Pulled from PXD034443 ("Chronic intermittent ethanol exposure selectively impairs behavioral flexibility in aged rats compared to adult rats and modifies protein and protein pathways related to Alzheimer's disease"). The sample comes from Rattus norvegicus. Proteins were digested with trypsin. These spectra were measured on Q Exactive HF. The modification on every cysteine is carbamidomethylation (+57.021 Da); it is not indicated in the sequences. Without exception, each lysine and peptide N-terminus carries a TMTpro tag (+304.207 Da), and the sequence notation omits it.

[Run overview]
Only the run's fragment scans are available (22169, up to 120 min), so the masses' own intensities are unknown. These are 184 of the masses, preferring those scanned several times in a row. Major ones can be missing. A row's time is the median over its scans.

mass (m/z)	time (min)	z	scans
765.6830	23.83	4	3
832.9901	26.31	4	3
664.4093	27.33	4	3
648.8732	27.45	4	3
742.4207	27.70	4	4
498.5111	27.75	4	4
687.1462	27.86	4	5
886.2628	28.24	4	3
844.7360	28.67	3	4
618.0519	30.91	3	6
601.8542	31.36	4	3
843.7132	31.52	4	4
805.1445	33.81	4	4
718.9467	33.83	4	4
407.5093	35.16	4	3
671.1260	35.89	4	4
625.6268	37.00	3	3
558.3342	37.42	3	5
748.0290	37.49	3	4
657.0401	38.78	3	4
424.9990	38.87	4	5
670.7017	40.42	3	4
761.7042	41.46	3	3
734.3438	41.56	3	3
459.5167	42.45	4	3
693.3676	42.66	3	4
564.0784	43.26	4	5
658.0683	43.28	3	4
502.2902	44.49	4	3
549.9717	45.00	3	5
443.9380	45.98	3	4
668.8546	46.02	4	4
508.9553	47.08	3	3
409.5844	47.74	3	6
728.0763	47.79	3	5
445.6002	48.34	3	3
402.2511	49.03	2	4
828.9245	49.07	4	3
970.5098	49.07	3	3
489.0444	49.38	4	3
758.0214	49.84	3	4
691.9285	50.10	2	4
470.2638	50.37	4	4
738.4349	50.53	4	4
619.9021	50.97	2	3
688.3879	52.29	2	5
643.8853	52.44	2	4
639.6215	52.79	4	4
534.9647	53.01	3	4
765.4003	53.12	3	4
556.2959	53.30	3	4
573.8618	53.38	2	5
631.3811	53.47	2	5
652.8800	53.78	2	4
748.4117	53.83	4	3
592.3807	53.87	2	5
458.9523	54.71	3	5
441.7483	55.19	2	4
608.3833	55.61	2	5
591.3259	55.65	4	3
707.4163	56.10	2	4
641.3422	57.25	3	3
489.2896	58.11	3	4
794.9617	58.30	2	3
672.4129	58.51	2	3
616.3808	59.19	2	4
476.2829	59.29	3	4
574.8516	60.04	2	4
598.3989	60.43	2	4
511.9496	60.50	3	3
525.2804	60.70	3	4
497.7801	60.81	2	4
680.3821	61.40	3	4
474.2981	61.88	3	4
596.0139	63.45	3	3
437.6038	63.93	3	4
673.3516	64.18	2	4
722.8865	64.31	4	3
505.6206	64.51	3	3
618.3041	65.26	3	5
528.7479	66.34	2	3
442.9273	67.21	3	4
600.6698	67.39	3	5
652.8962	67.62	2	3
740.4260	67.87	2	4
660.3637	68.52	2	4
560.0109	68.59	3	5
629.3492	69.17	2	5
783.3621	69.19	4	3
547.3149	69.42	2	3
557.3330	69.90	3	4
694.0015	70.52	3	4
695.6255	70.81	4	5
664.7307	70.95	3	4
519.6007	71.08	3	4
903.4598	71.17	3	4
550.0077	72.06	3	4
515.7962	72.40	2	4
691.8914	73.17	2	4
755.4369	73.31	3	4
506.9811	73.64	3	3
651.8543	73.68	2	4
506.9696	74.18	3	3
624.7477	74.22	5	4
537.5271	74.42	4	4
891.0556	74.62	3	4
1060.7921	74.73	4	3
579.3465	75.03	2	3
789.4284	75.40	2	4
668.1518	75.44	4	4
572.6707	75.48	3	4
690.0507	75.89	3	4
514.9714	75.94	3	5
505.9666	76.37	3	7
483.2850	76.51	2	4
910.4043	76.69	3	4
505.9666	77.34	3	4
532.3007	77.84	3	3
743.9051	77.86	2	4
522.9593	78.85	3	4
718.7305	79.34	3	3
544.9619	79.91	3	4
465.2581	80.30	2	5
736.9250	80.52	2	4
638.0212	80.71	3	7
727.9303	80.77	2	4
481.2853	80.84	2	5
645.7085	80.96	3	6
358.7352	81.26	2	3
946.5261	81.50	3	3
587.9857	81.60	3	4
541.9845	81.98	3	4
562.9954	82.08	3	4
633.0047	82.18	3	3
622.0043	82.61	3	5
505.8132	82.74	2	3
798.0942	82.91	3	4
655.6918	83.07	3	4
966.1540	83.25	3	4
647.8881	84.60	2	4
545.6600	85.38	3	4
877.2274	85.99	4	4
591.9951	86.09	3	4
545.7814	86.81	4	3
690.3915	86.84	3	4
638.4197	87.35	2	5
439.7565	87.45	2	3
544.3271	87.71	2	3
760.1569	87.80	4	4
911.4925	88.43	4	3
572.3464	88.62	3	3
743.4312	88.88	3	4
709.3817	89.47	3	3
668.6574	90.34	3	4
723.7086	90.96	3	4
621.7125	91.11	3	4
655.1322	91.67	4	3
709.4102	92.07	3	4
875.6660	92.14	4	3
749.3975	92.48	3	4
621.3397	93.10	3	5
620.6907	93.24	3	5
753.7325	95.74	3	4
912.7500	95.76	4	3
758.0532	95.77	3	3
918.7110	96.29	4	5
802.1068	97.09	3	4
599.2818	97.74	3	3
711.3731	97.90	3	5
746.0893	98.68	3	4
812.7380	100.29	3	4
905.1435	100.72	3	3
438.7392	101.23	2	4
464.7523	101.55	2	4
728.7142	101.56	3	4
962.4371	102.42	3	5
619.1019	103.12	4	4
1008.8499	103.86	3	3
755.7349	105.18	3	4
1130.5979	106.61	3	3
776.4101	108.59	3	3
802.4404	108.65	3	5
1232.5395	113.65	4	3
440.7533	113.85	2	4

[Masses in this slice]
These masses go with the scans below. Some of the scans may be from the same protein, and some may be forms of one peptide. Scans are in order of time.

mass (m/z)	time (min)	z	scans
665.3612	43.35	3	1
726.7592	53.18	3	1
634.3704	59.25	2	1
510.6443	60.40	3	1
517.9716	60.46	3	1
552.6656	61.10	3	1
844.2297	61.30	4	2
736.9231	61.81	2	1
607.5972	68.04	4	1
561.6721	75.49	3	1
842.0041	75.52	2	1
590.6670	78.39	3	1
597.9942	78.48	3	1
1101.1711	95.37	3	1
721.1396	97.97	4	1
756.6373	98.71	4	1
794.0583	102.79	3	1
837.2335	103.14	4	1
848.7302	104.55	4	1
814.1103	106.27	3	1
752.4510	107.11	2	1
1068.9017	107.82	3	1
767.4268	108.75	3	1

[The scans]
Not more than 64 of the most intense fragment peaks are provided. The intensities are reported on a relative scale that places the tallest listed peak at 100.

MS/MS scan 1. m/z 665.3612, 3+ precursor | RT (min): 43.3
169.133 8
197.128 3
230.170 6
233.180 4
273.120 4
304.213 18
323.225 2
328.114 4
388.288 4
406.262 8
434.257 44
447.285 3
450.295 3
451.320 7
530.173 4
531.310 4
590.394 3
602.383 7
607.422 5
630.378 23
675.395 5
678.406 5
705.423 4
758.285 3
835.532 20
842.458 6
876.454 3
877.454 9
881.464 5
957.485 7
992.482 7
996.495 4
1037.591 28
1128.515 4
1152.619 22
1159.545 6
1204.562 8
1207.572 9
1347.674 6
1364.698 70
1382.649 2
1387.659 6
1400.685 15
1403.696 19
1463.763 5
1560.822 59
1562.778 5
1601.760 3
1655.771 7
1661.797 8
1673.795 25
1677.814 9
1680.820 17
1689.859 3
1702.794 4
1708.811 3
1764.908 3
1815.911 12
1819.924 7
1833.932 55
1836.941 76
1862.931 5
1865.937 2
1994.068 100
Top hit: EPVPDDSDLDRK (0.99)
Protein: Cytoplasmic dynein 1 intermediate chain 1 (Dync1i1, Q63100)
Identified fragments:
169.133 8 internal-PV-CO
197.128 3 internal-PV
230.170 6 none
233.180 4 none
273.120 4 none
304.213 18 y2++
323.225 2 none
328.114 4 internal-PDD
388.288 4 none
406.262 8 a1
434.257 44 b1
447.285 3 none
450.295 3 none
451.320 7 y1
530.173 4 internal-PDDSD
531.310 4 b2
590.394 3 y2-NH3
602.383 7 a3
607.422 5 y2
630.378 23 b3
675.395 5 none
678.406 5 none
705.423 4 y3-NH3
758.285 3 none
835.532 20 y4
842.458 6 b5
876.454 3 none
877.454 9 none
881.464 5 none
957.485 7 b6
992.482 7 none
996.495 4 none
1037.591 28 y6
1128.515 4 none
1152.619 22 y7
1159.545 6 b8
1204.562 8 none
1207.572 9 none
1347.674 6 y9-NH3
1364.698 70 y9
1382.649 2 none
1387.659 6 b10
1400.685 15 none
1403.696 19 none
1463.763 5 y10
1560.822 59 y11
1562.778 5 none
1601.760 3 none
1655.771 7 none
1661.797 8 none
1673.795 25 none
1677.814 9 none
1680.820 17 none
1689.859 3 none
1702.794 4 none
1708.811 3 none
1764.908 3 none
1815.911 12 none
1819.924 7 none
1833.932 55 none
1836.941 76 none
1862.931 5 none
1865.937 2 none
1994.068 100 precursor

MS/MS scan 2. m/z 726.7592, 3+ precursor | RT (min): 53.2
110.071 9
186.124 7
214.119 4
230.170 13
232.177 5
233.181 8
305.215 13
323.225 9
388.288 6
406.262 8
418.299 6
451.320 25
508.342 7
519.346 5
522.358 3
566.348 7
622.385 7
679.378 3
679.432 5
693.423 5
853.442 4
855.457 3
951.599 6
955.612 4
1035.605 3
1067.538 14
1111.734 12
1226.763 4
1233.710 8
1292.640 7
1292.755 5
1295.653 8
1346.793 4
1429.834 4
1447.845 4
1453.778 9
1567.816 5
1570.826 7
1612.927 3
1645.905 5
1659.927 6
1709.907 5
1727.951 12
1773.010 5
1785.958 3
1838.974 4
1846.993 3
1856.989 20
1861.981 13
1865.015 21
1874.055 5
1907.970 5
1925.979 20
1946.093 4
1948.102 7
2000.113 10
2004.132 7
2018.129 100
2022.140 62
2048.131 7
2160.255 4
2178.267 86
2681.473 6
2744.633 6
Top hit: TICSSVDKLDK (0.99)
Protein: Histidine--tRNA ligase, cytoplasmic (Hars1, Q4QQV4)
Identified fragments:
110.071 9 none
186.124 7 none
214.119 4 none
230.170 13 none
232.177 5 none
233.181 8 none
305.215 13 cleaved tag
323.225 9 none
388.288 6 none
406.262 8 b1
418.299 6 none
451.320 25 y1
508.342 7 none
519.346 5 b2
522.358 3 none
566.348 7 y2
622.385 7 none
679.378 3 b3
679.432 5 y3
693.423 5 none
853.442 4 b5
855.457 3 none
951.599 6 none
955.612 4 none
1035.605 3 none
1067.538 14 b7
1111.734 12 y4
1226.763 4 y5
1233.710 8 none
1292.640 7 none
1292.755 5 none
1295.653 8 none
1346.793 4 none
1429.834 4 none
1447.845 4 none
1453.778 9 none
1567.816 5 none
1570.826 7 none
1612.927 3 b9
1645.905 5 none
1659.927 6 y9
1709.907 5 none
1727.951 12 b10
1773.010 5 y10
1785.958 3 none
1838.974 4 none
1846.993 3 none
1856.989 20 none
1861.981 13 none
1865.015 21 none
1874.055 5 none
1907.970 5 none
1925.979 20 none
1946.093 4 none
1948.102 7 none
2000.113 10 none
2004.132 7 none
2018.129 100 none
2022.140 62 none
2048.131 7 none
2160.255 4 none
2178.267 86 precursor
2681.473 6 none
2744.633 6 none

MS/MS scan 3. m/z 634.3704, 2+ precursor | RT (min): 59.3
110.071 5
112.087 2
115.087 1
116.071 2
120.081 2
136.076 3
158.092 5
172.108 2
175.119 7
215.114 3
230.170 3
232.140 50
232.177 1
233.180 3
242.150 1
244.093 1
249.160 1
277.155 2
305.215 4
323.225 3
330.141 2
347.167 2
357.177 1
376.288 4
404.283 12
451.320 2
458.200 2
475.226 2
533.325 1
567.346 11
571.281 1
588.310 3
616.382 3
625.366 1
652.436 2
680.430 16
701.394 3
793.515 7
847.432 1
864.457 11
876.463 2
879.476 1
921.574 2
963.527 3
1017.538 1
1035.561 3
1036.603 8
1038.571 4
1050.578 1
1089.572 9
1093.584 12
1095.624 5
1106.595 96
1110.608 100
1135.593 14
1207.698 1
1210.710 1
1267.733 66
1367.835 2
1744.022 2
Top hit: VYLLQDGR (0.99)
Protein: Synaptotagmin-12 (Syt12, P97610)
Identified fragments:
110.071 5 none
112.087 2 imm. R-NH3
115.087 1 none
116.071 2 none
120.081 2 none
136.076 3 imm. Y
158.092 5 y1-NH3
172.108 2 none
175.119 7 y1
215.114 3 y2-NH3
230.170 3 none
232.140 50 y2
232.177 1 none
233.180 3 none
242.150 1 none
244.093 1 none
249.160 1 none
277.155 2 none
305.215 4 cleaved tag
323.225 3 none
330.141 2 y3-NH3
347.167 2 y3
357.177 1 internal-LQD
376.288 4 a1
404.283 12 b1
451.320 2 none
458.200 2 y4-NH3
475.226 2 y4
533.325 1 none
567.346 11 b2
571.281 1 y5-NH3
588.310 3 y5
616.382 3 none
625.366 1 precursor-H2O++
652.436 2 a3
680.430 16 b3
701.394 3 y6
793.515 7 b4
847.432 1 y7-NH3
864.457 11 y7
876.463 2 none
879.476 1 none
921.574 2 b5
963.527 3 none
1017.538 1 none
1035.561 3 none
1036.603 8 b6
1038.571 4 none
1050.578 1 none
1089.572 9 none
1093.584 12 none
1095.624 5 none
1106.595 96 none
1110.608 100 none
1135.593 14 none
1207.698 1 none
1210.710 1 none
1267.733 66 precursor
1367.835 2 none
1744.022 2 none

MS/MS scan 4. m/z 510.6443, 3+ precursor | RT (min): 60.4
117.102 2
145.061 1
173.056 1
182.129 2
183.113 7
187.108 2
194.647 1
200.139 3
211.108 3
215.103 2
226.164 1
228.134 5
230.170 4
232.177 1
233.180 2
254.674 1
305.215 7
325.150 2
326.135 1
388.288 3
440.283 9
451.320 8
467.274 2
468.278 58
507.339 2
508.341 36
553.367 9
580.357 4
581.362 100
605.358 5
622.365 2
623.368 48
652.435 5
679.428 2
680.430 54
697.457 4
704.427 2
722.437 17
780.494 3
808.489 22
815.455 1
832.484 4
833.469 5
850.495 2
Top hit: YIVQVDGK (0.99)
Protein: Mitochondrial carrier homolog 1 (Mtch1, B0BN30)
Identified fragments:
117.102 2 none
145.061 1 internal-DG-CO
173.056 1 internal-DG
182.129 2 none
183.113 7 none
187.108 2 internal-VD-CO
194.647 1 none
200.139 3 internal-VQ-CO
211.108 3 none
215.103 2 internal-VD
226.164 1 y1++
228.134 5 internal-VQ
230.170 4 none
232.177 1 none
233.180 2 none
254.674 1 y2++
305.215 7 cleaved tag
325.150 2 none
326.135 1 none
388.288 3 none
440.283 9 a1
451.320 8 y1
467.274 2 none
468.278 58 b1
507.339 2 none
508.341 36 y2
553.367 9 a2
580.357 4 none
581.362 100 b2
605.358 5 y3-H2O
622.365 2 none
623.368 48 y3
652.435 5 a3
679.428 2 none
680.430 54 b3
697.457 4 none
704.427 2 y4-H2O
722.437 17 y4
780.494 3 a4
808.489 22 b4
815.455 1 none
832.484 4 y5-H2O
833.469 5 y5-NH3
850.495 2 y5

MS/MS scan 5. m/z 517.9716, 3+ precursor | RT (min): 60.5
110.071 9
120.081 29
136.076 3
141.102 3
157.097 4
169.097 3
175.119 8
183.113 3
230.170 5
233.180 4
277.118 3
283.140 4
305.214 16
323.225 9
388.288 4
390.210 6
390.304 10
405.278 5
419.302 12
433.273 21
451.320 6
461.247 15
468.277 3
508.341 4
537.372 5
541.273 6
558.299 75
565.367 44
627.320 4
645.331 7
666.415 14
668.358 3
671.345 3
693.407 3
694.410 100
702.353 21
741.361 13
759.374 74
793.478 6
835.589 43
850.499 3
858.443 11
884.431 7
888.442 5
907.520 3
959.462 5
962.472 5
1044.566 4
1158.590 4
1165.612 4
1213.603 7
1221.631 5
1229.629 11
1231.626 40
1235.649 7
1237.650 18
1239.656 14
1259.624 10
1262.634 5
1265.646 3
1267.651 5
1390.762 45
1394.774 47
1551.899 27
Top hit: not identified

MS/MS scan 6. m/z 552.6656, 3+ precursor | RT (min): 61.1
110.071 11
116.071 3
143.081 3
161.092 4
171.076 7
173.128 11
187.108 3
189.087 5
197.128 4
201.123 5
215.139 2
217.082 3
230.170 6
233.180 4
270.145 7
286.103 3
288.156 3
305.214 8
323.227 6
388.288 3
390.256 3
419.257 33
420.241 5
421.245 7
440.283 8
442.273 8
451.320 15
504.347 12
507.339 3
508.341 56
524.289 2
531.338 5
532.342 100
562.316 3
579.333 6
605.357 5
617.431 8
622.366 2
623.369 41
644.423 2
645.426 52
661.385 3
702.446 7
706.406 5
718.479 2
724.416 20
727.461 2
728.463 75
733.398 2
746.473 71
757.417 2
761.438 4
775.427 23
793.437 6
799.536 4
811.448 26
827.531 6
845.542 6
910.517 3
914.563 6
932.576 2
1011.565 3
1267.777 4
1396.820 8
Top hit: NLITVSTDGK (0.99)
Protein: Cytoplasmic dynein 1 intermediate chain 1 (Dync1i1, Q63100)
Identified fragments:
110.071 11 none
116.071 3 none
143.081 3 none
161.092 4 internal-ST-CO
171.076 7 internal-ST-H2O
173.128 11 internal-TV-CO
187.108 3 internal-VS
189.087 5 internal-ST
197.128 4 internal-IT-H2O
201.123 5 internal-TV
215.139 2 internal-IT
217.082 3 internal-TD
230.170 6 none
233.180 4 none
270.145 7 internal-TVS-H2O
286.103 3 none
288.156 3 internal-TVS
305.214 8 cleaved tag
323.227 6 none
388.288 3 none
390.256 3 none
419.257 33 b1
420.241 5 none
421.245 7 none
440.283 8 none
442.273 8 none
451.320 15 y1
504.347 12 a2
507.339 3 none
508.341 56 y2
524.289 2 none
531.338 5 none
532.342 100 b2
562.316 3 none
579.333 6 none
605.357 5 y3-H2O
617.431 8 a3
622.366 2 none
623.369 41 y3
644.423 2 none
645.426 52 b3
661.385 3 none
702.446 7 none
706.406 5 y4-H2O
718.479 2 a4
724.416 20 y4
727.461 2 none
728.463 75 b4-H2O
733.398 2 none
746.473 71 b4
757.417 2 none
761.438 4 none
775.427 23 none
793.437 6 y5-H2O
799.536 4 none
811.448 26 y5
827.531 6 b5-H2O
845.542 6 b5
910.517 3 y6
914.563 6 b6-H2O
932.576 2 b6
1011.565 3 y7
1267.777 4 none
1396.820 8 none

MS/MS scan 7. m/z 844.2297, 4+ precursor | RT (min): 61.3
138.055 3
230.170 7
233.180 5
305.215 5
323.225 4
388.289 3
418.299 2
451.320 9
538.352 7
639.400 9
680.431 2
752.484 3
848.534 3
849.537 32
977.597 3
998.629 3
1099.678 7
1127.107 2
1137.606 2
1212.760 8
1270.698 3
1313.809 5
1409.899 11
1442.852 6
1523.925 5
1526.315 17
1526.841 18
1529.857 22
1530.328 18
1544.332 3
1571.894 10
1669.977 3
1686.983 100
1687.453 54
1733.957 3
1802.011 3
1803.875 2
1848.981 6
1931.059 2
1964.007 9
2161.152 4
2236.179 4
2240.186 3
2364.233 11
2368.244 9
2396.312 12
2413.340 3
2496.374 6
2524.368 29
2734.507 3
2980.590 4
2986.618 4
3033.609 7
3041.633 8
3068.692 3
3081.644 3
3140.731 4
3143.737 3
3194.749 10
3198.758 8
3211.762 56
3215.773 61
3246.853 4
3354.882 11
Top hit: KGGFTLTEEYDDKQPLTSK (0.99)
Protein: a variant or close relative of Sodium/calcium exchanger 1 (Slc8a1, Q01728)
Identified fragments:
138.055 3 none
230.170 7 none
233.180 5 none
305.215 5 cleaved tag
323.225 4 none
388.289 3 none
418.299 2 none
451.320 9 y1
538.352 7 y2
639.400 9 y3
680.431 2 none
752.484 3 y4
848.534 3 none
849.537 32 y5
977.597 3 y6
998.629 3 b4
1099.678 7 b5
1127.107 2 none
1137.606 2 none
1212.760 8 b6
1270.698 3 none
1313.809 5 b7
1409.899 11 y7
1442.852 6 b8
1523.925 5 none
1526.315 17 none
1526.841 18 none
1529.857 22 none
1530.328 18 none
1544.332 3 none
1571.894 10 b9
1669.977 3 none
1686.983 100 none
1687.453 54 precursor++
1733.957 3 none
1802.011 3 none
1803.875 2 none
1848.981 6 none
1931.059 2 none
1964.007 9 none
2161.152 4 none
2236.179 4 none
2240.186 3 none
2364.233 11 none
2368.244 9 none
2396.312 12 none
2413.340 3 none
2496.374 6 none
2524.368 29 none
2734.507 3 none
2980.590 4 none
2986.618 4 none
3033.609 7 none
3041.633 8 none
3068.692 3 none
3081.644 3 none
3140.731 4 none
3143.737 3 none
3194.749 10 none
3198.758 8 none
3211.762 56 none
3215.773 61 none
3246.853 4 none
3354.882 11 none

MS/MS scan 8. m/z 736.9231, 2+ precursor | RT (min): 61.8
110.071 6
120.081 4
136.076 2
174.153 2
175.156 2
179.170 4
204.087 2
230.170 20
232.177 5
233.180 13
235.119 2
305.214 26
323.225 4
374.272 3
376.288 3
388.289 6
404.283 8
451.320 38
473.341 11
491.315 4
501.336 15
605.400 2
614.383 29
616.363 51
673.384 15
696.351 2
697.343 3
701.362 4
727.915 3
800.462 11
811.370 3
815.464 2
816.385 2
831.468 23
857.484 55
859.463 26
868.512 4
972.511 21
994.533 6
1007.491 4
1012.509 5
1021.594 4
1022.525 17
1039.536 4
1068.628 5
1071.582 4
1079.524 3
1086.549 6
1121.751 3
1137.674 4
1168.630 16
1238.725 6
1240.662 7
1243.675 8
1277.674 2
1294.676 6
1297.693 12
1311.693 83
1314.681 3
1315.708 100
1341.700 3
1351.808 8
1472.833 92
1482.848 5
Top hit: PVDGWYK (0.99)
Protein: Protein kinase C gamma type (Prkcg, P63319)
Identified fragments:
110.071 6 none
120.081 4 none
136.076 2 imm. Y
174.153 2 none
175.156 2 none
179.170 4 none
204.087 2 none
230.170 20 none
232.177 5 none
233.180 13 none
235.119 2 none
305.214 26 cleaved tag
323.225 4 none
374.272 3 a1
376.288 3 none
388.289 6 none
404.283 8 none
451.320 38 y1
473.341 11 a2
491.315 4 none
501.336 15 b2
605.400 2 none
614.383 29 y2
616.363 51 b3
673.384 15 b4
696.351 2 none
697.343 3 none
701.362 4 none
727.915 3 precursor-H2O++
800.462 11 y3
811.370 3 none
815.464 2 none
816.385 2 none
831.468 23 a5
857.484 55 y4
859.463 26 b5
868.512 4 none
972.511 21 y5
994.533 6 a6
1007.491 4 none
1012.509 5 none
1021.594 4 none
1022.525 17 b6
1039.536 4 none
1068.628 5 none
1071.582 4 y6
1079.524 3 none
1086.549 6 none
1121.751 3 none
1137.674 4 none
1168.630 16 none
1238.725 6 none
1240.662 7 none
1243.675 8 none
1277.674 2 none
1294.676 6 none
1297.693 12 none
1311.693 83 none
1314.681 3 none
1315.708 100 none
1341.700 3 none
1351.808 8 none
1472.833 92 precursor
1482.848 5 none

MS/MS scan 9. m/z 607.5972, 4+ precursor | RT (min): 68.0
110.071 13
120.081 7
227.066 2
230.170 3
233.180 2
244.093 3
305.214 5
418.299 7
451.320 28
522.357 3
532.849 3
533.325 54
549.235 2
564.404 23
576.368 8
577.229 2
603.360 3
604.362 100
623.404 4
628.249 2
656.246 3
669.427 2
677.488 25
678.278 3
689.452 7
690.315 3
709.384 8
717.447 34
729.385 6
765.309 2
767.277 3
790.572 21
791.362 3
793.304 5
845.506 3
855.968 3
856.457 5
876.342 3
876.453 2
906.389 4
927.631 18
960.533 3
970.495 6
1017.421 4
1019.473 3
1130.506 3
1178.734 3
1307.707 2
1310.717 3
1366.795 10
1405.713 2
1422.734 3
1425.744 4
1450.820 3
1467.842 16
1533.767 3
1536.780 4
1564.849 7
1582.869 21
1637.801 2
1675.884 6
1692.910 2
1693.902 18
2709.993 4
Top hit: LDALQDTGMNHHLLLK (0.99)
Protein: Nucleobindin-2 (Nucb2, Q9JI85)
Identified fragments:
110.071 13 imm. H
120.081 7 none
227.066 2 none
230.170 3 none
233.180 2 none
244.093 3 internal-QD
305.214 5 cleaved tag
418.299 7 b1
451.320 28 y1
522.357 3 none
532.849 3 y6++
533.325 54 b2
549.235 2 none
564.404 23 y2
576.368 8 a3
577.229 2 none
603.360 3 none
604.362 100 b3
623.404 4 none
628.249 2 none
656.246 3 none
669.427 2 none
677.488 25 y3
678.278 3 none
689.452 7 a4
690.315 3 none
709.384 8 none
717.447 34 b4
729.385 6 none
765.309 2 none
767.277 3 none
790.572 21 y4
791.362 3 none
793.304 5 none
845.506 3 b5
855.968 3 y12++
856.457 5 none
876.342 3 none
876.453 2 none
906.389 4 none
927.631 18 y5
960.533 3 b6
970.495 6 none
1017.421 4 none
1019.473 3 none
1130.506 3 none
1178.734 3 y7
1307.707 2 none
1310.717 3 none
1366.795 10 y9
1405.713 2 none
1422.734 3 none
1425.744 4 none
1450.820 3 y10-NH3
1467.842 16 y10
1533.767 3 none
1536.780 4 none
1564.849 7 y11-H2O
1582.869 21 y11
1637.801 2 b12
1675.884 6 none
1692.910 2 y12-H2O
1693.902 18 y12-NH3
2709.993 4 none

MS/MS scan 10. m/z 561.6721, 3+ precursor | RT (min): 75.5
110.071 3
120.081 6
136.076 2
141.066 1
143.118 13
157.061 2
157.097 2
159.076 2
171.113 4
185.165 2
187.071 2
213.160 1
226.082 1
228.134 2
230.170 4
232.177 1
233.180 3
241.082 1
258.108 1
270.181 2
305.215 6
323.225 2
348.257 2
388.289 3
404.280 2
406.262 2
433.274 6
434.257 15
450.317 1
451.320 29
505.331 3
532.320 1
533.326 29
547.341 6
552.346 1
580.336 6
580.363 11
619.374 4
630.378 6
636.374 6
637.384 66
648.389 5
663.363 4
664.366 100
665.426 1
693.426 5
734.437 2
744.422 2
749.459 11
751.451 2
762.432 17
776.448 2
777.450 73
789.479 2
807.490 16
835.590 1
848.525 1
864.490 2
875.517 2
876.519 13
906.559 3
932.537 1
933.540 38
Top hit: EVMIVGIGEK (0.99)
Protein: ATP synthase F(1) complex subunit gamma, mitochondrial (Atp5f1c, P35435)
Identified fragments:
110.071 3 none
120.081 6 none
136.076 2 none
141.066 1 none
143.118 13 internal-GI-CO
157.061 2 none
157.097 2 internal-VG
159.076 2 internal-GE-CO
171.113 4 internal-GI
185.165 2 internal-IV-CO
187.071 2 internal-GE
213.160 1 internal-IV
226.082 1 none
228.134 2 internal-GIG
230.170 4 none
232.177 1 none
233.180 3 none
241.082 1 none
258.108 1 none
270.181 2 internal-IVG
305.215 6 cleaved tag
323.225 2 none
348.257 2 none
388.289 3 none
404.280 2 none
406.262 2 a1
433.274 6 none
434.257 15 b1
450.317 1 none
451.320 29 y1
505.331 3 a2
532.320 1 none
533.326 29 b2
547.341 6 none
552.346 1 none
580.336 6 none
580.363 11 y2
619.374 4 y3-H2O
630.378 6 none
636.374 6 a3
637.384 66 y3
648.389 5 none
663.363 4 none
664.366 100 b3
665.426 1 none
693.426 5 none
734.437 2 none
744.422 2 none
749.459 11 a4
751.451 2 none
762.432 17 none
776.448 2 none
777.450 73 b4
789.479 2 y5-H2O
807.490 16 y5
835.590 1 none
848.525 1 a5
864.490 2 none
875.517 2 none
876.519 13 b5
906.559 3 y6
932.537 1 none
933.540 38 b6

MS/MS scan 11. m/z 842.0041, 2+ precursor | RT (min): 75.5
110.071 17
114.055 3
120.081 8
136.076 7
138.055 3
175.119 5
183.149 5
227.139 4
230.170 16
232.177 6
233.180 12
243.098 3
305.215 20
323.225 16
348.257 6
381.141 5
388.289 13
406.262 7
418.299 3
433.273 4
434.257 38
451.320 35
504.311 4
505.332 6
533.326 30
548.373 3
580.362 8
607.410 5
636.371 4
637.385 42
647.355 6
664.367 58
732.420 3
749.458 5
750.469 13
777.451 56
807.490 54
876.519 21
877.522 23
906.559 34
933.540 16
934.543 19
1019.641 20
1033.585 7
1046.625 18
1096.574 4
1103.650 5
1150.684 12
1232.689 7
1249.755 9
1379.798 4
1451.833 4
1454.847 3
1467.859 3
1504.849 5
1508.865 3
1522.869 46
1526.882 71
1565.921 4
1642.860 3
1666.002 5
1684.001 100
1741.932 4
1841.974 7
Same neutral mass as scan 10, at another charge and at about the same time. Shared peaks include scan 10's b4, b5, b6, y1, y2, y3, y5 and y6.
Top hit: EVMIVGIGEK (0.99)
Protein: ATP synthase F(1) complex subunit gamma, mitochondrial (Atp5f1c, P35435)
Identified fragments:
110.071 17 none
114.055 3 none
120.081 8 none
136.076 7 none
138.055 3 none
175.119 5 none
183.149 5 none
227.139 4 none
230.170 16 none
232.177 6 none
233.180 12 none
243.098 3 none
305.215 20 cleaved tag
323.225 16 none
348.257 6 none
381.141 5 none
388.289 13 none
406.262 7 a1
418.299 3 none
433.273 4 none
434.257 38 b1
451.320 35 y1
504.311 4 none
505.332 6 a2
533.326 30 b2
548.373 3 none
580.362 8 y2
607.410 5 none
636.371 4 a3
637.385 42 y3
647.355 6 none
664.367 58 b3
732.420 3 none
749.458 5 a4
750.469 13 y4
777.451 56 b4
807.490 54 y5
876.519 21 b5
877.522 23 b5 iso1
906.559 34 y6
933.540 16 b6
934.543 19 none
1019.641 20 y7
1033.585 7 none
1046.625 18 b7
1096.574 4 none
1103.650 5 b8
1150.684 12 y8
1232.689 7 b9
1249.755 9 y9
1379.798 4 none
1451.833 4 none
1454.847 3 none
1467.859 3 none
1504.849 5 none
1508.865 3 none
1522.869 46 none
1526.882 71 none
1565.921 4 none
1642.860 3 none
1666.002 5 none
1684.001 100 none
1741.932 4 none
1841.974 7 none

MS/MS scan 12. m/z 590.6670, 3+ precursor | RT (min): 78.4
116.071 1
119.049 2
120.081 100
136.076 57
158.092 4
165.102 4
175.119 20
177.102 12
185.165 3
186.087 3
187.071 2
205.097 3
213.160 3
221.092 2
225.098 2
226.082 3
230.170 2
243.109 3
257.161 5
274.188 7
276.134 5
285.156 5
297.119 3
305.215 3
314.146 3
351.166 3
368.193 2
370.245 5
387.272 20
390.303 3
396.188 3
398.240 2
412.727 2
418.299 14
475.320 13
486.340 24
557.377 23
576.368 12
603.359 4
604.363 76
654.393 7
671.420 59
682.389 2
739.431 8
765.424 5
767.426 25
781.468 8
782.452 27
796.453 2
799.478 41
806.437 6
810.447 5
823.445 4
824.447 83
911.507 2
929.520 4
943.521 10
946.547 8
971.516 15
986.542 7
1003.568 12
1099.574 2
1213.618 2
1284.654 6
Top hit: LGEYGFQNAVLVR (0.99)
Protein: Albumin (Alb, P02770)
Identified fragments:
116.071 1 none
119.049 2 none
120.081 100 imm. F
136.076 57 imm. Y
158.092 4 y1-NH3
165.102 4 none
175.119 20 y1
177.102 12 internal-GF-CO
185.165 3 internal-VL-CO
186.087 3 internal-NA
187.071 2 internal-GE
205.097 3 internal-GF
213.160 3 internal-VL
221.092 2 internal-YG
225.098 2 none
226.082 3 none
230.170 2 none
243.109 3 internal-QN
257.161 5 y2-NH3
274.188 7 y2
276.134 5 internal-FQ
285.156 5 internal-NAV
297.119 3 none
305.215 3 cleaved tag
314.146 3 internal-QNA
351.166 3 none
368.193 2 none
370.245 5 y3-NH3
387.272 20 y3
390.303 3 a1
396.188 3 none
398.240 2 internal-NAVL
412.727 2 none
418.299 14 b1
475.320 13 b2
486.340 24 y4
557.377 23 y5
576.368 12 a3
603.359 4 none
604.363 76 b3
654.393 7 y6-NH3
671.420 59 y6
682.389 2 none
739.431 8 a4
765.424 5 none
767.426 25 b4
781.468 8 none
782.452 27 y7-NH3
796.453 2 a5
799.478 41 y7
806.437 6 b5-H2O
810.447 5 none
823.445 4 none
824.447 83 b5
911.507 2 none
929.520 4 y8-NH3
943.521 10 a6
946.547 8 y8
971.516 15 b6
986.542 7 y9-NH3
1003.568 12 y9
1099.574 2 b7
1213.618 2 b8
1284.654 6 b9

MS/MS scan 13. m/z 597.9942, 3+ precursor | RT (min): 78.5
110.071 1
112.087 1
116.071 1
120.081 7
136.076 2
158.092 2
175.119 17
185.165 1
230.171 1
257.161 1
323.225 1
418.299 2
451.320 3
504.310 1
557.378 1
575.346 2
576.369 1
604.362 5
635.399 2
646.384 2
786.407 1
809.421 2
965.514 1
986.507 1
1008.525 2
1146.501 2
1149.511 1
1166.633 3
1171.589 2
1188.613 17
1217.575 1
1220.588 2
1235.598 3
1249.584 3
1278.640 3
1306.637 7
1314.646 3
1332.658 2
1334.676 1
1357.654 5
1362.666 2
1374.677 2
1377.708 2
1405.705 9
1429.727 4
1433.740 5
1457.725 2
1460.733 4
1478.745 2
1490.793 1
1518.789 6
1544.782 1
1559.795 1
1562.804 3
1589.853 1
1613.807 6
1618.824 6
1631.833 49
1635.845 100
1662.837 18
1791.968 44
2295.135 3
Against scan 12, the neutral mass is about 21.98 Da heavier. Recurring here: that scan's b1, y1 and y5. Shifted by that mass: that scan's b8 to 1235.598, b9 to 1306.637.
Top hit: LGEYGFQNAVLVR + a sodium ion in place of a proton (+21.982 Da) (site open) (0.90)
Protein: Albumin (Alb, P02770)
Identified fragments:
110.071 1 none
112.087 1 imm. R-NH3
116.071 1 none
120.081 7 imm. F
136.076 2 imm. Y
158.092 2 y1-NH3
175.119 17 y1
185.165 1 none
230.171 1 none
257.161 1 y2-NH3
323.225 1 none
418.299 2 b1
451.320 3 none
504.310 1 none
557.378 1 y5
575.346 2 none
576.369 1 none
604.362 5 none
635.399 2 none
646.384 2 none
786.407 1 none
809.421 2 none
965.514 1 none
986.507 1 none
1008.525 2 none
1146.501 2 none
1149.511 1 none
1166.633 3 y10
1171.589 2 none
1188.613 17 none
1217.575 1 none
1220.588 2 none
1235.598 3 b8
1249.584 3 none
1278.640 3 a9
1306.637 7 b9
1314.646 3 none
1332.658 2 none
1334.676 1 none
1357.654 5 y12-NH3
1362.666 2 none
1374.677 2 y12
1377.708 2 a10
1405.705 9 b10
1429.727 4 none
1433.740 5 none
1457.725 2 none
1460.733 4 none
1478.745 2 none
1490.793 1 a11
1518.789 6 b11
1544.782 1 none
1559.795 1 none
1562.804 3 none
1589.853 1 none
1613.807 6 none
1618.824 6 none
1631.833 49 none
1635.845 100 none
1662.837 18 none
1791.968 44 precursor
2295.135 3 none

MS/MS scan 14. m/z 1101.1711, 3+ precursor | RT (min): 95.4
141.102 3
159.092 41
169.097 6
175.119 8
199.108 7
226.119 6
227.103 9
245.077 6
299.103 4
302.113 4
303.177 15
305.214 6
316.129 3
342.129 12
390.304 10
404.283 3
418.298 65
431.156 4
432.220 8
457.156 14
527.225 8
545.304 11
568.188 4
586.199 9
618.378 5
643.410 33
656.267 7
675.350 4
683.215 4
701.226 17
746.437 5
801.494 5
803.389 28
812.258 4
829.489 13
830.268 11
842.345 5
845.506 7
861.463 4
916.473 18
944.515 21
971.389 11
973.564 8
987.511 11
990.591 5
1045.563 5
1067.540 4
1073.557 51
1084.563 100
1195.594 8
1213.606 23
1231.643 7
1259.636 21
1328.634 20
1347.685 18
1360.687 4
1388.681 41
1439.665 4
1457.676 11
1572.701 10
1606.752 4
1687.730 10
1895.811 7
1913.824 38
Top hit: LPQWDEWEPEDDEDEPALEELEQR (0.99)
Protein: ADP-ribosylation factor like GTPase 10 (Arl10, A0A8I6AS90)
Identified fragments:
141.102 3 internal-PA-CO
159.092 41 imm. W
169.097 6 internal-PA
175.119 8 y1
199.108 7 internal-EP-CO
226.119 6 internal-PQ
227.103 9 internal-EP
245.077 6 internal-DE
299.103 4 none
302.113 4 internal-WD
303.177 15 y2
305.214 6 cleaved tag
316.129 3 internal-EW
342.129 12 internal-PED
390.304 10 a1
404.283 3 none
418.298 65 b1
431.156 4 internal-WDE
432.220 8 y3
457.156 14 internal-PEDD
527.225 8 internal-PQWD
545.304 11 y4
568.188 4 none
586.199 9 internal-PEDDE
618.378 5 none
643.410 33 b3
656.267 7 internal-PQWDE
675.350 4 none
683.215 4 none
701.226 17 internal-PEDDED
746.437 5 none
801.494 5 a4
803.389 28 y6
812.258 4 none
829.489 13 b4
830.268 11 none
842.345 5 internal-PQWDEW
845.506 7 none
861.463 4 none
916.473 18 y7
944.515 21 b5
971.389 11 none
973.564 8 none
987.511 11 y8
990.591 5 none
1045.563 5 a6
1067.540 4 y9-NH3
1073.557 51 b6
1084.563 100 y9
1195.594 8 y10-H2O
1213.606 23 y10
1231.643 7 a7
1259.636 21 b7
1328.634 20 y11
1347.685 18 none
1360.687 4 a8
1388.681 41 b8
1439.665 4 y12-H2O
1457.676 11 y12
1572.701 10 y13
1606.752 4 none
1687.730 10 y14
1895.811 7 y16-H2O
1913.824 38 y16

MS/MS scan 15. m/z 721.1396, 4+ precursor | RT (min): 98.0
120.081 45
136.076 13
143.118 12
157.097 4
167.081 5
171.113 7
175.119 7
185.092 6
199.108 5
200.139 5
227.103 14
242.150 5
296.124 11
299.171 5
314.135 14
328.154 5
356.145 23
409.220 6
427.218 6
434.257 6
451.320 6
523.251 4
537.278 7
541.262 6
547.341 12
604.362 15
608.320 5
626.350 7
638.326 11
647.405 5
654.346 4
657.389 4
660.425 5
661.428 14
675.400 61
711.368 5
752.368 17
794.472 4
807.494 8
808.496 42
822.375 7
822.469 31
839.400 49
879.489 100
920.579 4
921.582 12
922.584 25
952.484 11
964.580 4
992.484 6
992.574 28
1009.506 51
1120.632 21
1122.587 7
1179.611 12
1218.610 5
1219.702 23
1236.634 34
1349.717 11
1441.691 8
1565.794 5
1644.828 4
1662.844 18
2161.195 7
Top hit: ELGAFGLQVPSELGGLGLSNTQYAR (0.99)
Protein: Very long-chain specific acyl-CoA dehydrogenase, mitochondrial (Acadvl, P45953)
Identified fragments:
120.081 45 imm. F
136.076 13 imm. Y
143.118 12 internal-LG-CO
157.097 4 internal-PS-CO
167.081 5 internal-PS-H2O
171.113 7 internal-LG
175.119 7 y1
185.092 6 internal-PS
199.108 5 none
200.139 5 none
227.103 14 none
242.150 5 internal-LQ
296.124 11 internal-PSE-H2O
299.171 5 internal-GLQ
314.135 14 internal-PSE
328.154 5 none
356.145 23 none
409.220 6 y3
427.218 6 internal-PSEL
434.257 6 b1
451.320 6 none
523.251 4 none
537.278 7 y4
541.262 6 internal-PSELGG
547.341 12 b2
604.362 15 b3
608.320 5 none
626.350 7 none
638.326 11 y5
647.405 5 a4
654.346 4 none
657.389 4 b4-H2O
660.425 5 none
661.428 14 none
675.400 61 b4
711.368 5 none
752.368 17 y6
794.472 4 a5
807.494 8 none
808.496 42 none
822.375 7 y7-NH3
822.469 31 b5
839.400 49 y7
879.489 100 b6
920.579 4 none
921.582 12 none
922.584 25 none
952.484 11 y8
964.580 4 a7
992.484 6 y9-NH3
992.574 28 b7
1009.506 51 y9
1120.632 21 b8
1122.587 7 y10
1179.611 12 y11
1218.610 5 none
1219.702 23 b9
1236.634 34 y12
1349.717 11 y13
1441.691 8 none
1565.794 5 y15
1644.828 4 y16-H2O
1662.844 18 y16
2161.195 7 none

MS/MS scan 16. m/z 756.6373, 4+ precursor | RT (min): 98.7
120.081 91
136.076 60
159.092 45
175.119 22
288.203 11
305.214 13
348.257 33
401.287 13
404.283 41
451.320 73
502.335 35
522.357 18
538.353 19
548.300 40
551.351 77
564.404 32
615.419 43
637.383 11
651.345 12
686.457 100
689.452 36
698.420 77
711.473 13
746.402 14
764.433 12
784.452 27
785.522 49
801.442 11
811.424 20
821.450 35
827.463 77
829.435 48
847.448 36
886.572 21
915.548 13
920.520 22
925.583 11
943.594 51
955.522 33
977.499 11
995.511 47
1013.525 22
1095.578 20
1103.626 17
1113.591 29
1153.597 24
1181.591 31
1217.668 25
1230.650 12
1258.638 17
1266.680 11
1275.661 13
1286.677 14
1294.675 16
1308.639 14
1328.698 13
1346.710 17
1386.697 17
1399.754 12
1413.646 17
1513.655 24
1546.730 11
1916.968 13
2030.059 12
Top hit: VFFEQGTYQCLENCGTVALTIIR (0.99)
Protein: Sodium/calcium exchanger 1 (Slc8a1, Q01728)
Identified fragments:
120.081 91 imm. F
136.076 60 imm. Y
159.092 45 none
175.119 22 y1
288.203 11 y2
305.214 13 cleaved tag
348.257 33 none
401.287 13 y3
404.283 41 b1
451.320 73 none
502.335 35 y4
522.357 18 none
538.353 19 none
548.300 40 none
551.351 77 b2
564.404 32 none
615.419 43 y5
637.383 11 none
651.345 12 none
686.457 100 y6
689.452 36 none
698.420 77 b3
711.473 13 none
746.402 14 none
764.433 12 none
784.452 27 none
785.522 49 y7
801.442 11 none
811.424 20 none
821.450 35 none
827.463 77 b4
829.435 48 none
847.448 36 none
886.572 21 y8
915.548 13 none
920.520 22 none
925.583 11 y9-H2O
943.594 51 y9
955.522 33 b5
977.499 11 none
995.511 47 b6-NH3
1013.525 22 none
1095.578 20 b7-H2O
1103.626 17 y10
1113.591 29 b7
1153.597 24 none
1181.591 31 none
1217.668 25 y11
1230.650 12 none
1258.638 17 b8-H2O
1266.680 11 none
1275.661 13 none
1286.677 14 none
1294.675 16 none
1308.639 14 none
1328.698 13 y12-H2O
1346.710 17 y12
1386.697 17 b9-H2O
1399.754 12 none
1413.646 17 none
1513.655 24 none
1546.730 11 b10-H2O
1916.968 13 none
2030.059 12 none

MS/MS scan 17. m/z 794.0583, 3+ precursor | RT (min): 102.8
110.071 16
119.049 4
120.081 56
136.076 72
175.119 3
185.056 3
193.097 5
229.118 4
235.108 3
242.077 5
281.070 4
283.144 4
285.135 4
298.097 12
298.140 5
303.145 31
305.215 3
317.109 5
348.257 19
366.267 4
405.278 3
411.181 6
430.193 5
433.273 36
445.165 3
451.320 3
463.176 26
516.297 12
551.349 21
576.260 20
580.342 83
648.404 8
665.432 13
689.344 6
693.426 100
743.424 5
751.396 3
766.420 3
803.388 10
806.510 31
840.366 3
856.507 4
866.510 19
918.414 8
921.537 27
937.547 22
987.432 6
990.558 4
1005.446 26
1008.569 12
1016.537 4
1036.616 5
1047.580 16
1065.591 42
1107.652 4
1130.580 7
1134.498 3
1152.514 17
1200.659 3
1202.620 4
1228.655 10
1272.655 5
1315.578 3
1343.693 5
Top hit: QFLLDSGYFSDNILCHF (0.99)
Protein: Mitochondrial 2-oxoglutarate/malate carrier protein (Slc25a11, A6HG73)
Identified fragments:
110.071 16 imm. H
119.049 4 none
120.081 56 imm. F
136.076 72 imm. Y
175.119 3 none
185.056 3 none
193.097 5 none
229.118 4 internal-LD
235.108 3 internal-FS
242.077 5 none
281.070 4 none
283.144 4 none
285.135 4 y2-H2O
298.097 12 internal-CH
298.140 5 none
303.145 31 y2
305.215 3 cleaved tag
317.109 5 internal-SDN
348.257 19 none
366.267 4 none
405.278 3 a1
411.181 6 internal-LCH
430.193 5 internal-SDNI
433.273 36 b1
445.165 3 y3-H2O
451.320 3 none
463.176 26 y3
516.297 12 none
551.349 21 none
576.260 20 y4
580.342 83 b2
648.404 8 none
665.432 13 a3
689.344 6 y5
693.426 100 b3
743.424 5 none
751.396 3 none
766.420 3 none
803.388 10 y6
806.510 31 b4
840.366 3 none
856.507 4 none
866.510 19 none
918.414 8 y7
921.537 27 b5
937.547 22 none
987.432 6 y8-H2O
990.558 4 b6-H2O
1005.446 26 y8
1008.569 12 b6
1016.537 4 none
1036.616 5 none
1047.580 16 b7-H2O
1065.591 42 b7
1107.652 4 none
1130.580 7 none
1134.498 3 y9-H2O
1152.514 17 y9
1200.659 3 a8
1202.620 4 none
1228.655 10 b8
1272.655 5 none
1315.578 3 y10
1343.693 5 none

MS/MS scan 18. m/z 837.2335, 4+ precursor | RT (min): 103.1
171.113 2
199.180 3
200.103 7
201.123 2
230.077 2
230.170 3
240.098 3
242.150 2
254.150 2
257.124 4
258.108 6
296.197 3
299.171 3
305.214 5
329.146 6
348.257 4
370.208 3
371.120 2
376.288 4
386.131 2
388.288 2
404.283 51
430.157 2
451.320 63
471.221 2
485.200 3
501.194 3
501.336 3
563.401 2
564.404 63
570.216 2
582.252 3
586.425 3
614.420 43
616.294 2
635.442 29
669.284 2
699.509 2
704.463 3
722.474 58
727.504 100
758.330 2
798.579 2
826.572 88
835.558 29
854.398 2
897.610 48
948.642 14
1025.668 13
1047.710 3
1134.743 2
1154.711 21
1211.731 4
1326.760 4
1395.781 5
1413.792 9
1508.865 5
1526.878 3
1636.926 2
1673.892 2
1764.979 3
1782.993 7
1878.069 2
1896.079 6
Top hit: VPILVAQEGDSLQQLNDSSVIISALK (0.99)
Protein: Prostaglandin E synthase 2 (Ptges2, D4AE56)
Identified fragments:
171.113 2 internal-VA
199.180 3 none
200.103 7 internal-AQ
201.123 2 internal-SL
230.077 2 internal-ND
230.170 3 none
240.098 3 internal-QE-H2O
242.150 2 internal-LQ
254.150 2 none
257.124 4 internal-QQ
258.108 6 internal-QE
296.197 3 none
299.171 3 internal-VAQ
305.214 5 cleaved tag
329.146 6 internal-AQE
348.257 4 none
370.208 3 internal-LQQ
371.120 2 none
376.288 4 a1
386.131 2 none
388.288 2 none
404.283 51 b1
430.157 2 internal-QEGD
451.320 63 y1
471.221 2 internal-QLND
485.200 3 none
501.194 3 none
501.336 3 b2
563.401 2 none
564.404 63 y2
570.216 2 none
582.252 3 none
586.425 3 a3
614.420 43 b3
616.294 2 none
635.442 29 y3
669.284 2 none
699.509 2 a4
704.463 3 y4-H2O
722.474 58 y4
727.504 100 b4
758.330 2 none
798.579 2 a5
826.572 88 b5
835.558 29 y5
854.398 2 none
897.610 48 b6
948.642 14 y6
1025.668 13 b7
1047.710 3 y7
1134.743 2 y8
1154.711 21 b8
1211.731 4 b9
1326.760 4 b10
1395.781 5 b11-H2O
1413.792 9 b11
1508.865 5 b12-H2O
1526.878 3 b12
1636.926 2 b13-H2O
1673.892 2 none
1764.979 3 b14-H2O
1782.993 7 b14
1878.069 2 b15-H2O
1896.079 6 b15

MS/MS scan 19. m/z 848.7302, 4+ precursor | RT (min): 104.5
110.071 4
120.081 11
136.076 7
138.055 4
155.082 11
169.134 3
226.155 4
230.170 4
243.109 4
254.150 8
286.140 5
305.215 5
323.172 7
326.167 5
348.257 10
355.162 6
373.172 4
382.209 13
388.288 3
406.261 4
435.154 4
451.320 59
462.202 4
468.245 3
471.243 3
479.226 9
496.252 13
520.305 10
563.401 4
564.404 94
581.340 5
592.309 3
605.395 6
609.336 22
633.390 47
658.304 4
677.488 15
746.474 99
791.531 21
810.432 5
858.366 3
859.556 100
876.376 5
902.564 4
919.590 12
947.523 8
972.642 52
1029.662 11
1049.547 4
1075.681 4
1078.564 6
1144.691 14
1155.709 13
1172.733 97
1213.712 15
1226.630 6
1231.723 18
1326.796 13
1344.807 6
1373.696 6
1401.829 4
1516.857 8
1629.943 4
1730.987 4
Top hit: TNIILLGDSIGDLTM[Oxidation]ADGVPGVQNILK (0.99)
Protein: 7-methylguanosine phosphate-specific 5'-nucleotidase (Nt5c3b, Q6AYP7)
Identified fragments:
110.071 4 none
120.081 11 none
136.076 7 none
138.055 4 none
155.082 11 internal-PG
169.134 3 none
226.155 4 none
230.170 4 none
243.109 4 internal-QN
254.150 8 internal-GVP
286.140 5 internal-LGD
305.215 5 cleaved tag
323.172 7 none
326.167 5 none
348.257 10 none
355.162 6 none
373.172 4 internal-LGDS
382.209 13 internal-PGVQ
388.288 3 none
406.261 4 b1
435.154 4 internal-TM[Oxidation]AD
451.320 59 y1
462.202 4 none
468.245 3 none
471.243 3 none
479.226 9 none
496.252 13 internal-PGVQN
520.305 10 b2
563.401 4 none
564.404 94 y2
581.340 5 none
592.309 3 none
605.395 6 a3
609.336 22 internal-PGVQNI
633.390 47 b3
658.304 4 none
677.488 15 y3
746.474 99 b4
791.531 21 y4
810.432 5 none
858.366 3 none
859.556 100 b5
876.376 5 none
902.564 4 y5-NH3
919.590 12 y5
947.523 8 none
972.642 52 b6
1029.662 11 b7
1049.547 4 none
1075.681 4 y7
1078.564 6 none
1144.691 14 b8
1155.709 13 y8-NH3
1172.733 97 y8
1213.712 15 b9-H2O
1226.630 6 none
1231.723 18 b9
1326.796 13 b10-H2O
1344.807 6 b10
1373.696 6 none
1401.829 4 b11
1516.857 8 b12
1629.943 4 b13
1730.987 4 b14

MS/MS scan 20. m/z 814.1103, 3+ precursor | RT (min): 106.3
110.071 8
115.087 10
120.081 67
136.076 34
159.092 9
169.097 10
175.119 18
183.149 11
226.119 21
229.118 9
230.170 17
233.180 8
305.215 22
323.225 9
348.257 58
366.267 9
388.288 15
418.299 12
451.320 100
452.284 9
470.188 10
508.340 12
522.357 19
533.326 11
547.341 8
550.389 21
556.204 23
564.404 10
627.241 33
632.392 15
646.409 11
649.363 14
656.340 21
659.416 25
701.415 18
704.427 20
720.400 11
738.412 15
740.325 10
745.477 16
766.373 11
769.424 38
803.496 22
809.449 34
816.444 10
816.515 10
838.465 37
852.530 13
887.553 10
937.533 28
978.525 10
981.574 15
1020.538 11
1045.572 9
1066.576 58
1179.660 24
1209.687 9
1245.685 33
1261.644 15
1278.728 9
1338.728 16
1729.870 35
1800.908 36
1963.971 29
Top hit: FGM[Oxidation]LPLSEPAVLVSEFLDR (0.80)
Protein: Zc3hc1 protein (Zc3hc1, B2RYM6), if the peptide is right
Identified fragments:
110.071 8 none
115.087 10 none
120.081 67 imm. F
136.076 34 none
159.092 9 none
169.097 10 none
175.119 18 y1
183.149 11 none
226.119 21 none
229.118 9 none
230.170 17 none
233.180 8 none
305.215 22 cleaved tag
323.225 9 none
348.257 58 none
366.267 9 none
388.288 15 none
418.299 12 none
451.320 100 none
452.284 9 b1
470.188 10 none
508.340 12 none
522.357 19 none
533.326 11 none
547.341 8 none
550.389 21 none
556.204 23 none
564.404 10 none
627.241 33 none
632.392 15 none
646.409 11 none
649.363 14 none
656.340 21 b3
659.416 25 none
701.415 18 none
704.427 20 none
720.400 11 none
738.412 15 none
740.325 10 none
745.477 16 none
766.373 11 y6
769.424 38 b4
803.496 22 none
809.449 34 none
816.444 10 none
816.515 10 none
838.465 37 none
852.530 13 none
887.553 10 none
937.533 28 none
978.525 10 y8
981.574 15 none
1020.538 11 none
1045.572 9 none
1066.576 58 none
1179.660 24 none
1209.687 9 none
1245.685 33 y11
1261.644 15 none
1278.728 9 none
1338.728 16 none
1729.870 35 none
1800.908 36 none
1963.971 29 none

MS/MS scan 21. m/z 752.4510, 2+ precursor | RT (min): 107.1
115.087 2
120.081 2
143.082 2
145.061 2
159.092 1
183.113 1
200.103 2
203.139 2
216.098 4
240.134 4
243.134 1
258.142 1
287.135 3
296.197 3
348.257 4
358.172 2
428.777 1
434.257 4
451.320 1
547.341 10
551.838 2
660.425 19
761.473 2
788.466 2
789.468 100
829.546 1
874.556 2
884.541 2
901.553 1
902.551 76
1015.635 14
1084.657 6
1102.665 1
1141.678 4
Top hit: ELIEIISGAAAL (0.99)
Protein: ATP synthase F(1) complex subunit gamma, mitochondrial (Atp5f1c, P35435)
Identified fragments:
115.087 2 internal-AA-CO
120.081 2 none
143.082 2 internal-AA
145.061 2 internal-SG
159.092 1 none
183.113 1 none
200.103 2 internal-GAA
203.139 2 y2
216.098 4 internal-SGA
240.134 4 none
243.134 1 internal-IE
258.142 1 none
287.135 3 internal-SGAA
296.197 3 none
348.257 4 none
358.172 2 none
428.777 1 none
434.257 4 b1
451.320 1 none
547.341 10 b2
551.838 2 none
660.425 19 b3
761.473 2 a4
788.466 2 none
789.468 100 b4
829.546 1 none
874.556 2 a5
884.541 2 b5-H2O
901.553 1 none
902.551 76 b5
1015.635 14 b6
1084.657 6 b7-H2O
1102.665 1 b7
1141.678 4 b8-H2O

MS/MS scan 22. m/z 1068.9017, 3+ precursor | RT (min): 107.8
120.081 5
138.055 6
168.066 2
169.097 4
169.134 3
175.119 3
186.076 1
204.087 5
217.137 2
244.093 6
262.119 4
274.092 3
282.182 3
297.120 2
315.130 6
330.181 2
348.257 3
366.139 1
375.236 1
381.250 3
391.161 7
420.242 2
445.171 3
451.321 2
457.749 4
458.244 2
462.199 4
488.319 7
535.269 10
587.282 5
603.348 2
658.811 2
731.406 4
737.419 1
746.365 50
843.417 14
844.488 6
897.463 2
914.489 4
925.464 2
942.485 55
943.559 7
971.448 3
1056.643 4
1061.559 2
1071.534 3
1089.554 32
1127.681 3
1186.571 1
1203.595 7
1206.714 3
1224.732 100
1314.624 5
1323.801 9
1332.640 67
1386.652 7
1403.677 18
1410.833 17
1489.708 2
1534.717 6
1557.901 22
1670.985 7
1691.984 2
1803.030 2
Top hit: DDPNPVFNEAMIFSVPAIVLQDLSLR (0.99)
Protein: Synaptotagmin-12 (Syt12, P97610)
Identified fragments:
120.081 5 imm. F
138.055 6 none
168.066 2 none
169.097 4 internal-PA
169.134 3 none
175.119 3 y1
186.076 1 none
204.087 5 none
217.137 2 none
244.093 6 internal-NE
262.119 4 internal-FN
274.092 3 none
282.182 3 internal-PAI
297.120 2 internal-NEA-H2O
315.130 6 internal-NEA
330.181 2 none
348.257 3 none
366.139 1 none
375.236 1 y3
381.250 3 internal-VPAI
391.161 7 internal-FNE
420.242 2 b1
445.171 3 none
451.321 2 none
457.749 4 none
458.244 2 internal-NPVF
462.199 4 internal-FNEA
488.319 7 y4
535.269 10 b2
587.282 5 internal-PVFNE
603.348 2 y5
658.811 2 none
731.406 4 y6
737.419 1 none
746.365 50 b4
843.417 14 b5
844.488 6 y7
897.463 2 none
914.489 4 a6
925.464 2 b6-NH3
942.485 55 b6
943.559 7 y8
971.448 3 none
1056.643 4 y9
1061.559 2 a7
1071.534 3 b7-H2O
1089.554 32 b7
1127.681 3 y10
1186.571 1 b8-NH3
1203.595 7 b8
1206.714 3 y11-H2O
1224.732 100 y11
1314.624 5 b9-H2O
1323.801 9 y12
1332.640 67 b9
1386.652 7 b10-NH3
1403.677 18 b10
1410.833 17 y13
1489.708 2 none
1534.717 6 b11
1557.901 22 y14
1670.985 7 y15
1691.984 2 none
1803.030 2 none

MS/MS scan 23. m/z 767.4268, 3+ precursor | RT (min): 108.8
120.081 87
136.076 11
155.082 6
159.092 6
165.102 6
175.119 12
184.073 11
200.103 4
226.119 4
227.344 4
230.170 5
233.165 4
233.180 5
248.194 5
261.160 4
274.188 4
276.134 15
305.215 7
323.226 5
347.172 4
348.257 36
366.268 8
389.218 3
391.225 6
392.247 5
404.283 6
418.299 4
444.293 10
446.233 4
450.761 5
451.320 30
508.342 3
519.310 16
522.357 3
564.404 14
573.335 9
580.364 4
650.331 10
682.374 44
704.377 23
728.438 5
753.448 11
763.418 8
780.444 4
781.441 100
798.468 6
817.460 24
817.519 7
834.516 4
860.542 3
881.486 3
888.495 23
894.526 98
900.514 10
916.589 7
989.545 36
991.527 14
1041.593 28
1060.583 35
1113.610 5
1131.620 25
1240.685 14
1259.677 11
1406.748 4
Top hit: VDYVLFQAATAIMEAVVR (0.99)
Protein: Exportin-4 (Xpo4, A0ABK0LER7)
Identified fragments:
120.081 87 imm. F
136.076 11 imm. Y
155.082 6 none
159.092 6 none
165.102 6 none
175.119 12 y1
184.073 11 none
200.103 4 internal-QA
226.119 4 none
227.344 4 none
230.170 5 none
233.165 4 internal-LF-CO
233.180 5 none
248.194 5 none
261.160 4 internal-LF
274.188 4 y2
276.134 15 internal-FQ
305.215 7 cleaved tag
323.226 5 none
347.172 4 internal-FQA
348.257 36 none
366.268 8 none
389.218 3 internal-LFQ
391.225 6 none
392.247 5 none
404.283 6 b1
418.299 4 none
444.293 10 y4
446.233 4 none
450.761 5 none
451.320 30 none
508.342 3 none
519.310 16 b2
522.357 3 none
564.404 14 none
573.335 9 y5
580.364 4 none
650.331 10 none
682.374 44 b3
704.377 23 y6
728.438 5 none
753.448 11 a4
763.418 8 none
780.444 4 none
781.441 100 b4
798.468 6 none
817.460 24 y7
817.519 7 none
834.516 4 none
860.542 3 none
881.486 3 none
888.495 23 y8
894.526 98 b5
900.514 10 none
916.589 7 none
989.545 36 y9
991.527 14 none
1041.593 28 b6
1060.583 35 y10
1113.610 5 y11-H2O
1131.620 25 y11
1240.685 14 b8
1259.677 11 y12
1406.748 4 y13

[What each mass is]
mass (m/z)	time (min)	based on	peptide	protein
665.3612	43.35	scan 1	EPVPDDSDLDRK	Dync1i1
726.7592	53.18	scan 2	TICSSVDKLDK	Hars1
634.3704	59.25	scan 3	VYLLQDGR	Syt12
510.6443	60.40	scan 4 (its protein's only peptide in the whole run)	YIVQVDGK	Mtch1 (rests on one peptide)
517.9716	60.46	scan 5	unknown	-
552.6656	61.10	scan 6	NLITVSTDGK	Dync1i1
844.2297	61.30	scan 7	KGGFTLTEEYDDKQPLTSK	a variant or close relative of Slc8a1
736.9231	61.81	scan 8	PVDGWYK	Prkcg
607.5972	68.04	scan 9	LDALQDTGMNHHLLLK	Nucb2
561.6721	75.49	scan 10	EVMIVGIGEK	Atp5f1c
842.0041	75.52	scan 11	EVMIVGIGEK	Atp5f1c
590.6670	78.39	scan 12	LGEYGFQNAVLVR	Alb
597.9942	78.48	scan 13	LGEYGFQNAVLVR with a sodium ion in place of a proton (+21.982 Da); the site is not settled	Alb
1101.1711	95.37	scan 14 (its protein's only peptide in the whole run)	LPQWDEWEPEDDEDEPALEELEQR	Arl10 (rests on one peptide)
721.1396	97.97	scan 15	ELGAFGLQVPSELGGLGLSNTQYAR	Acadvl
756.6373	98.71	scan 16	VFFEQGTYQCLENCGTVALTIIR	Slc8a1
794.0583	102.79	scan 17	QFLLDSGYFSDNILCHF	Slc25a11
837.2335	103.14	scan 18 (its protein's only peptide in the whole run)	VPILVAQEGDSLQQLNDSSVIISALK	Ptges2 (rests on one peptide)
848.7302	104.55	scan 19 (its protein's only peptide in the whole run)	TNIILLGDSIGDLTM[Oxidation]ADGVPGVQNILK	Nt5c3b (rests on one peptide)
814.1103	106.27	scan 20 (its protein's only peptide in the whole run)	FGM[Oxidation]LPLSEPAVLVSEFLDR (uncertain)	Zc3hc1, if the peptide is right (rests on one peptide)
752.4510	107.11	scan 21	ELIEIISGAAAL	Atp5f1c
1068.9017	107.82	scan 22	DDPNPVFNEAMIFSVPAIVLQDLSLR	Syt12
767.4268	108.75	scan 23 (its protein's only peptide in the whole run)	VDYVLFQAATAIMEAVVR	Xpo4 (rests on one peptide)

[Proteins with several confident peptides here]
- Scans 1 and 6: 2 peptides of Cytoplasmic dynein 1 intermediate chain 1 (Dync1i1, Q63100). These scans cover residues 44-55 and 403-412 of its 643 residues.
- Scans 3 and 22: 2 peptides of Synaptotagmin-12 (Syt12, P97610). These scans cover residues 325-332 and 344-369 of its 421 residues.
- Scans 7 and 16: 2 peptides of Sodium/calcium exchanger 1 (Slc8a1, Q01728) or of its close relatives.
- Scans 10, 11 and 21: 2 peptides of ATP synthase F(1) complex subunit gamma, mitochondrial (Atp5f1c, P35435). These scans cover residues 102-111 and 261-272 of its 273 residues.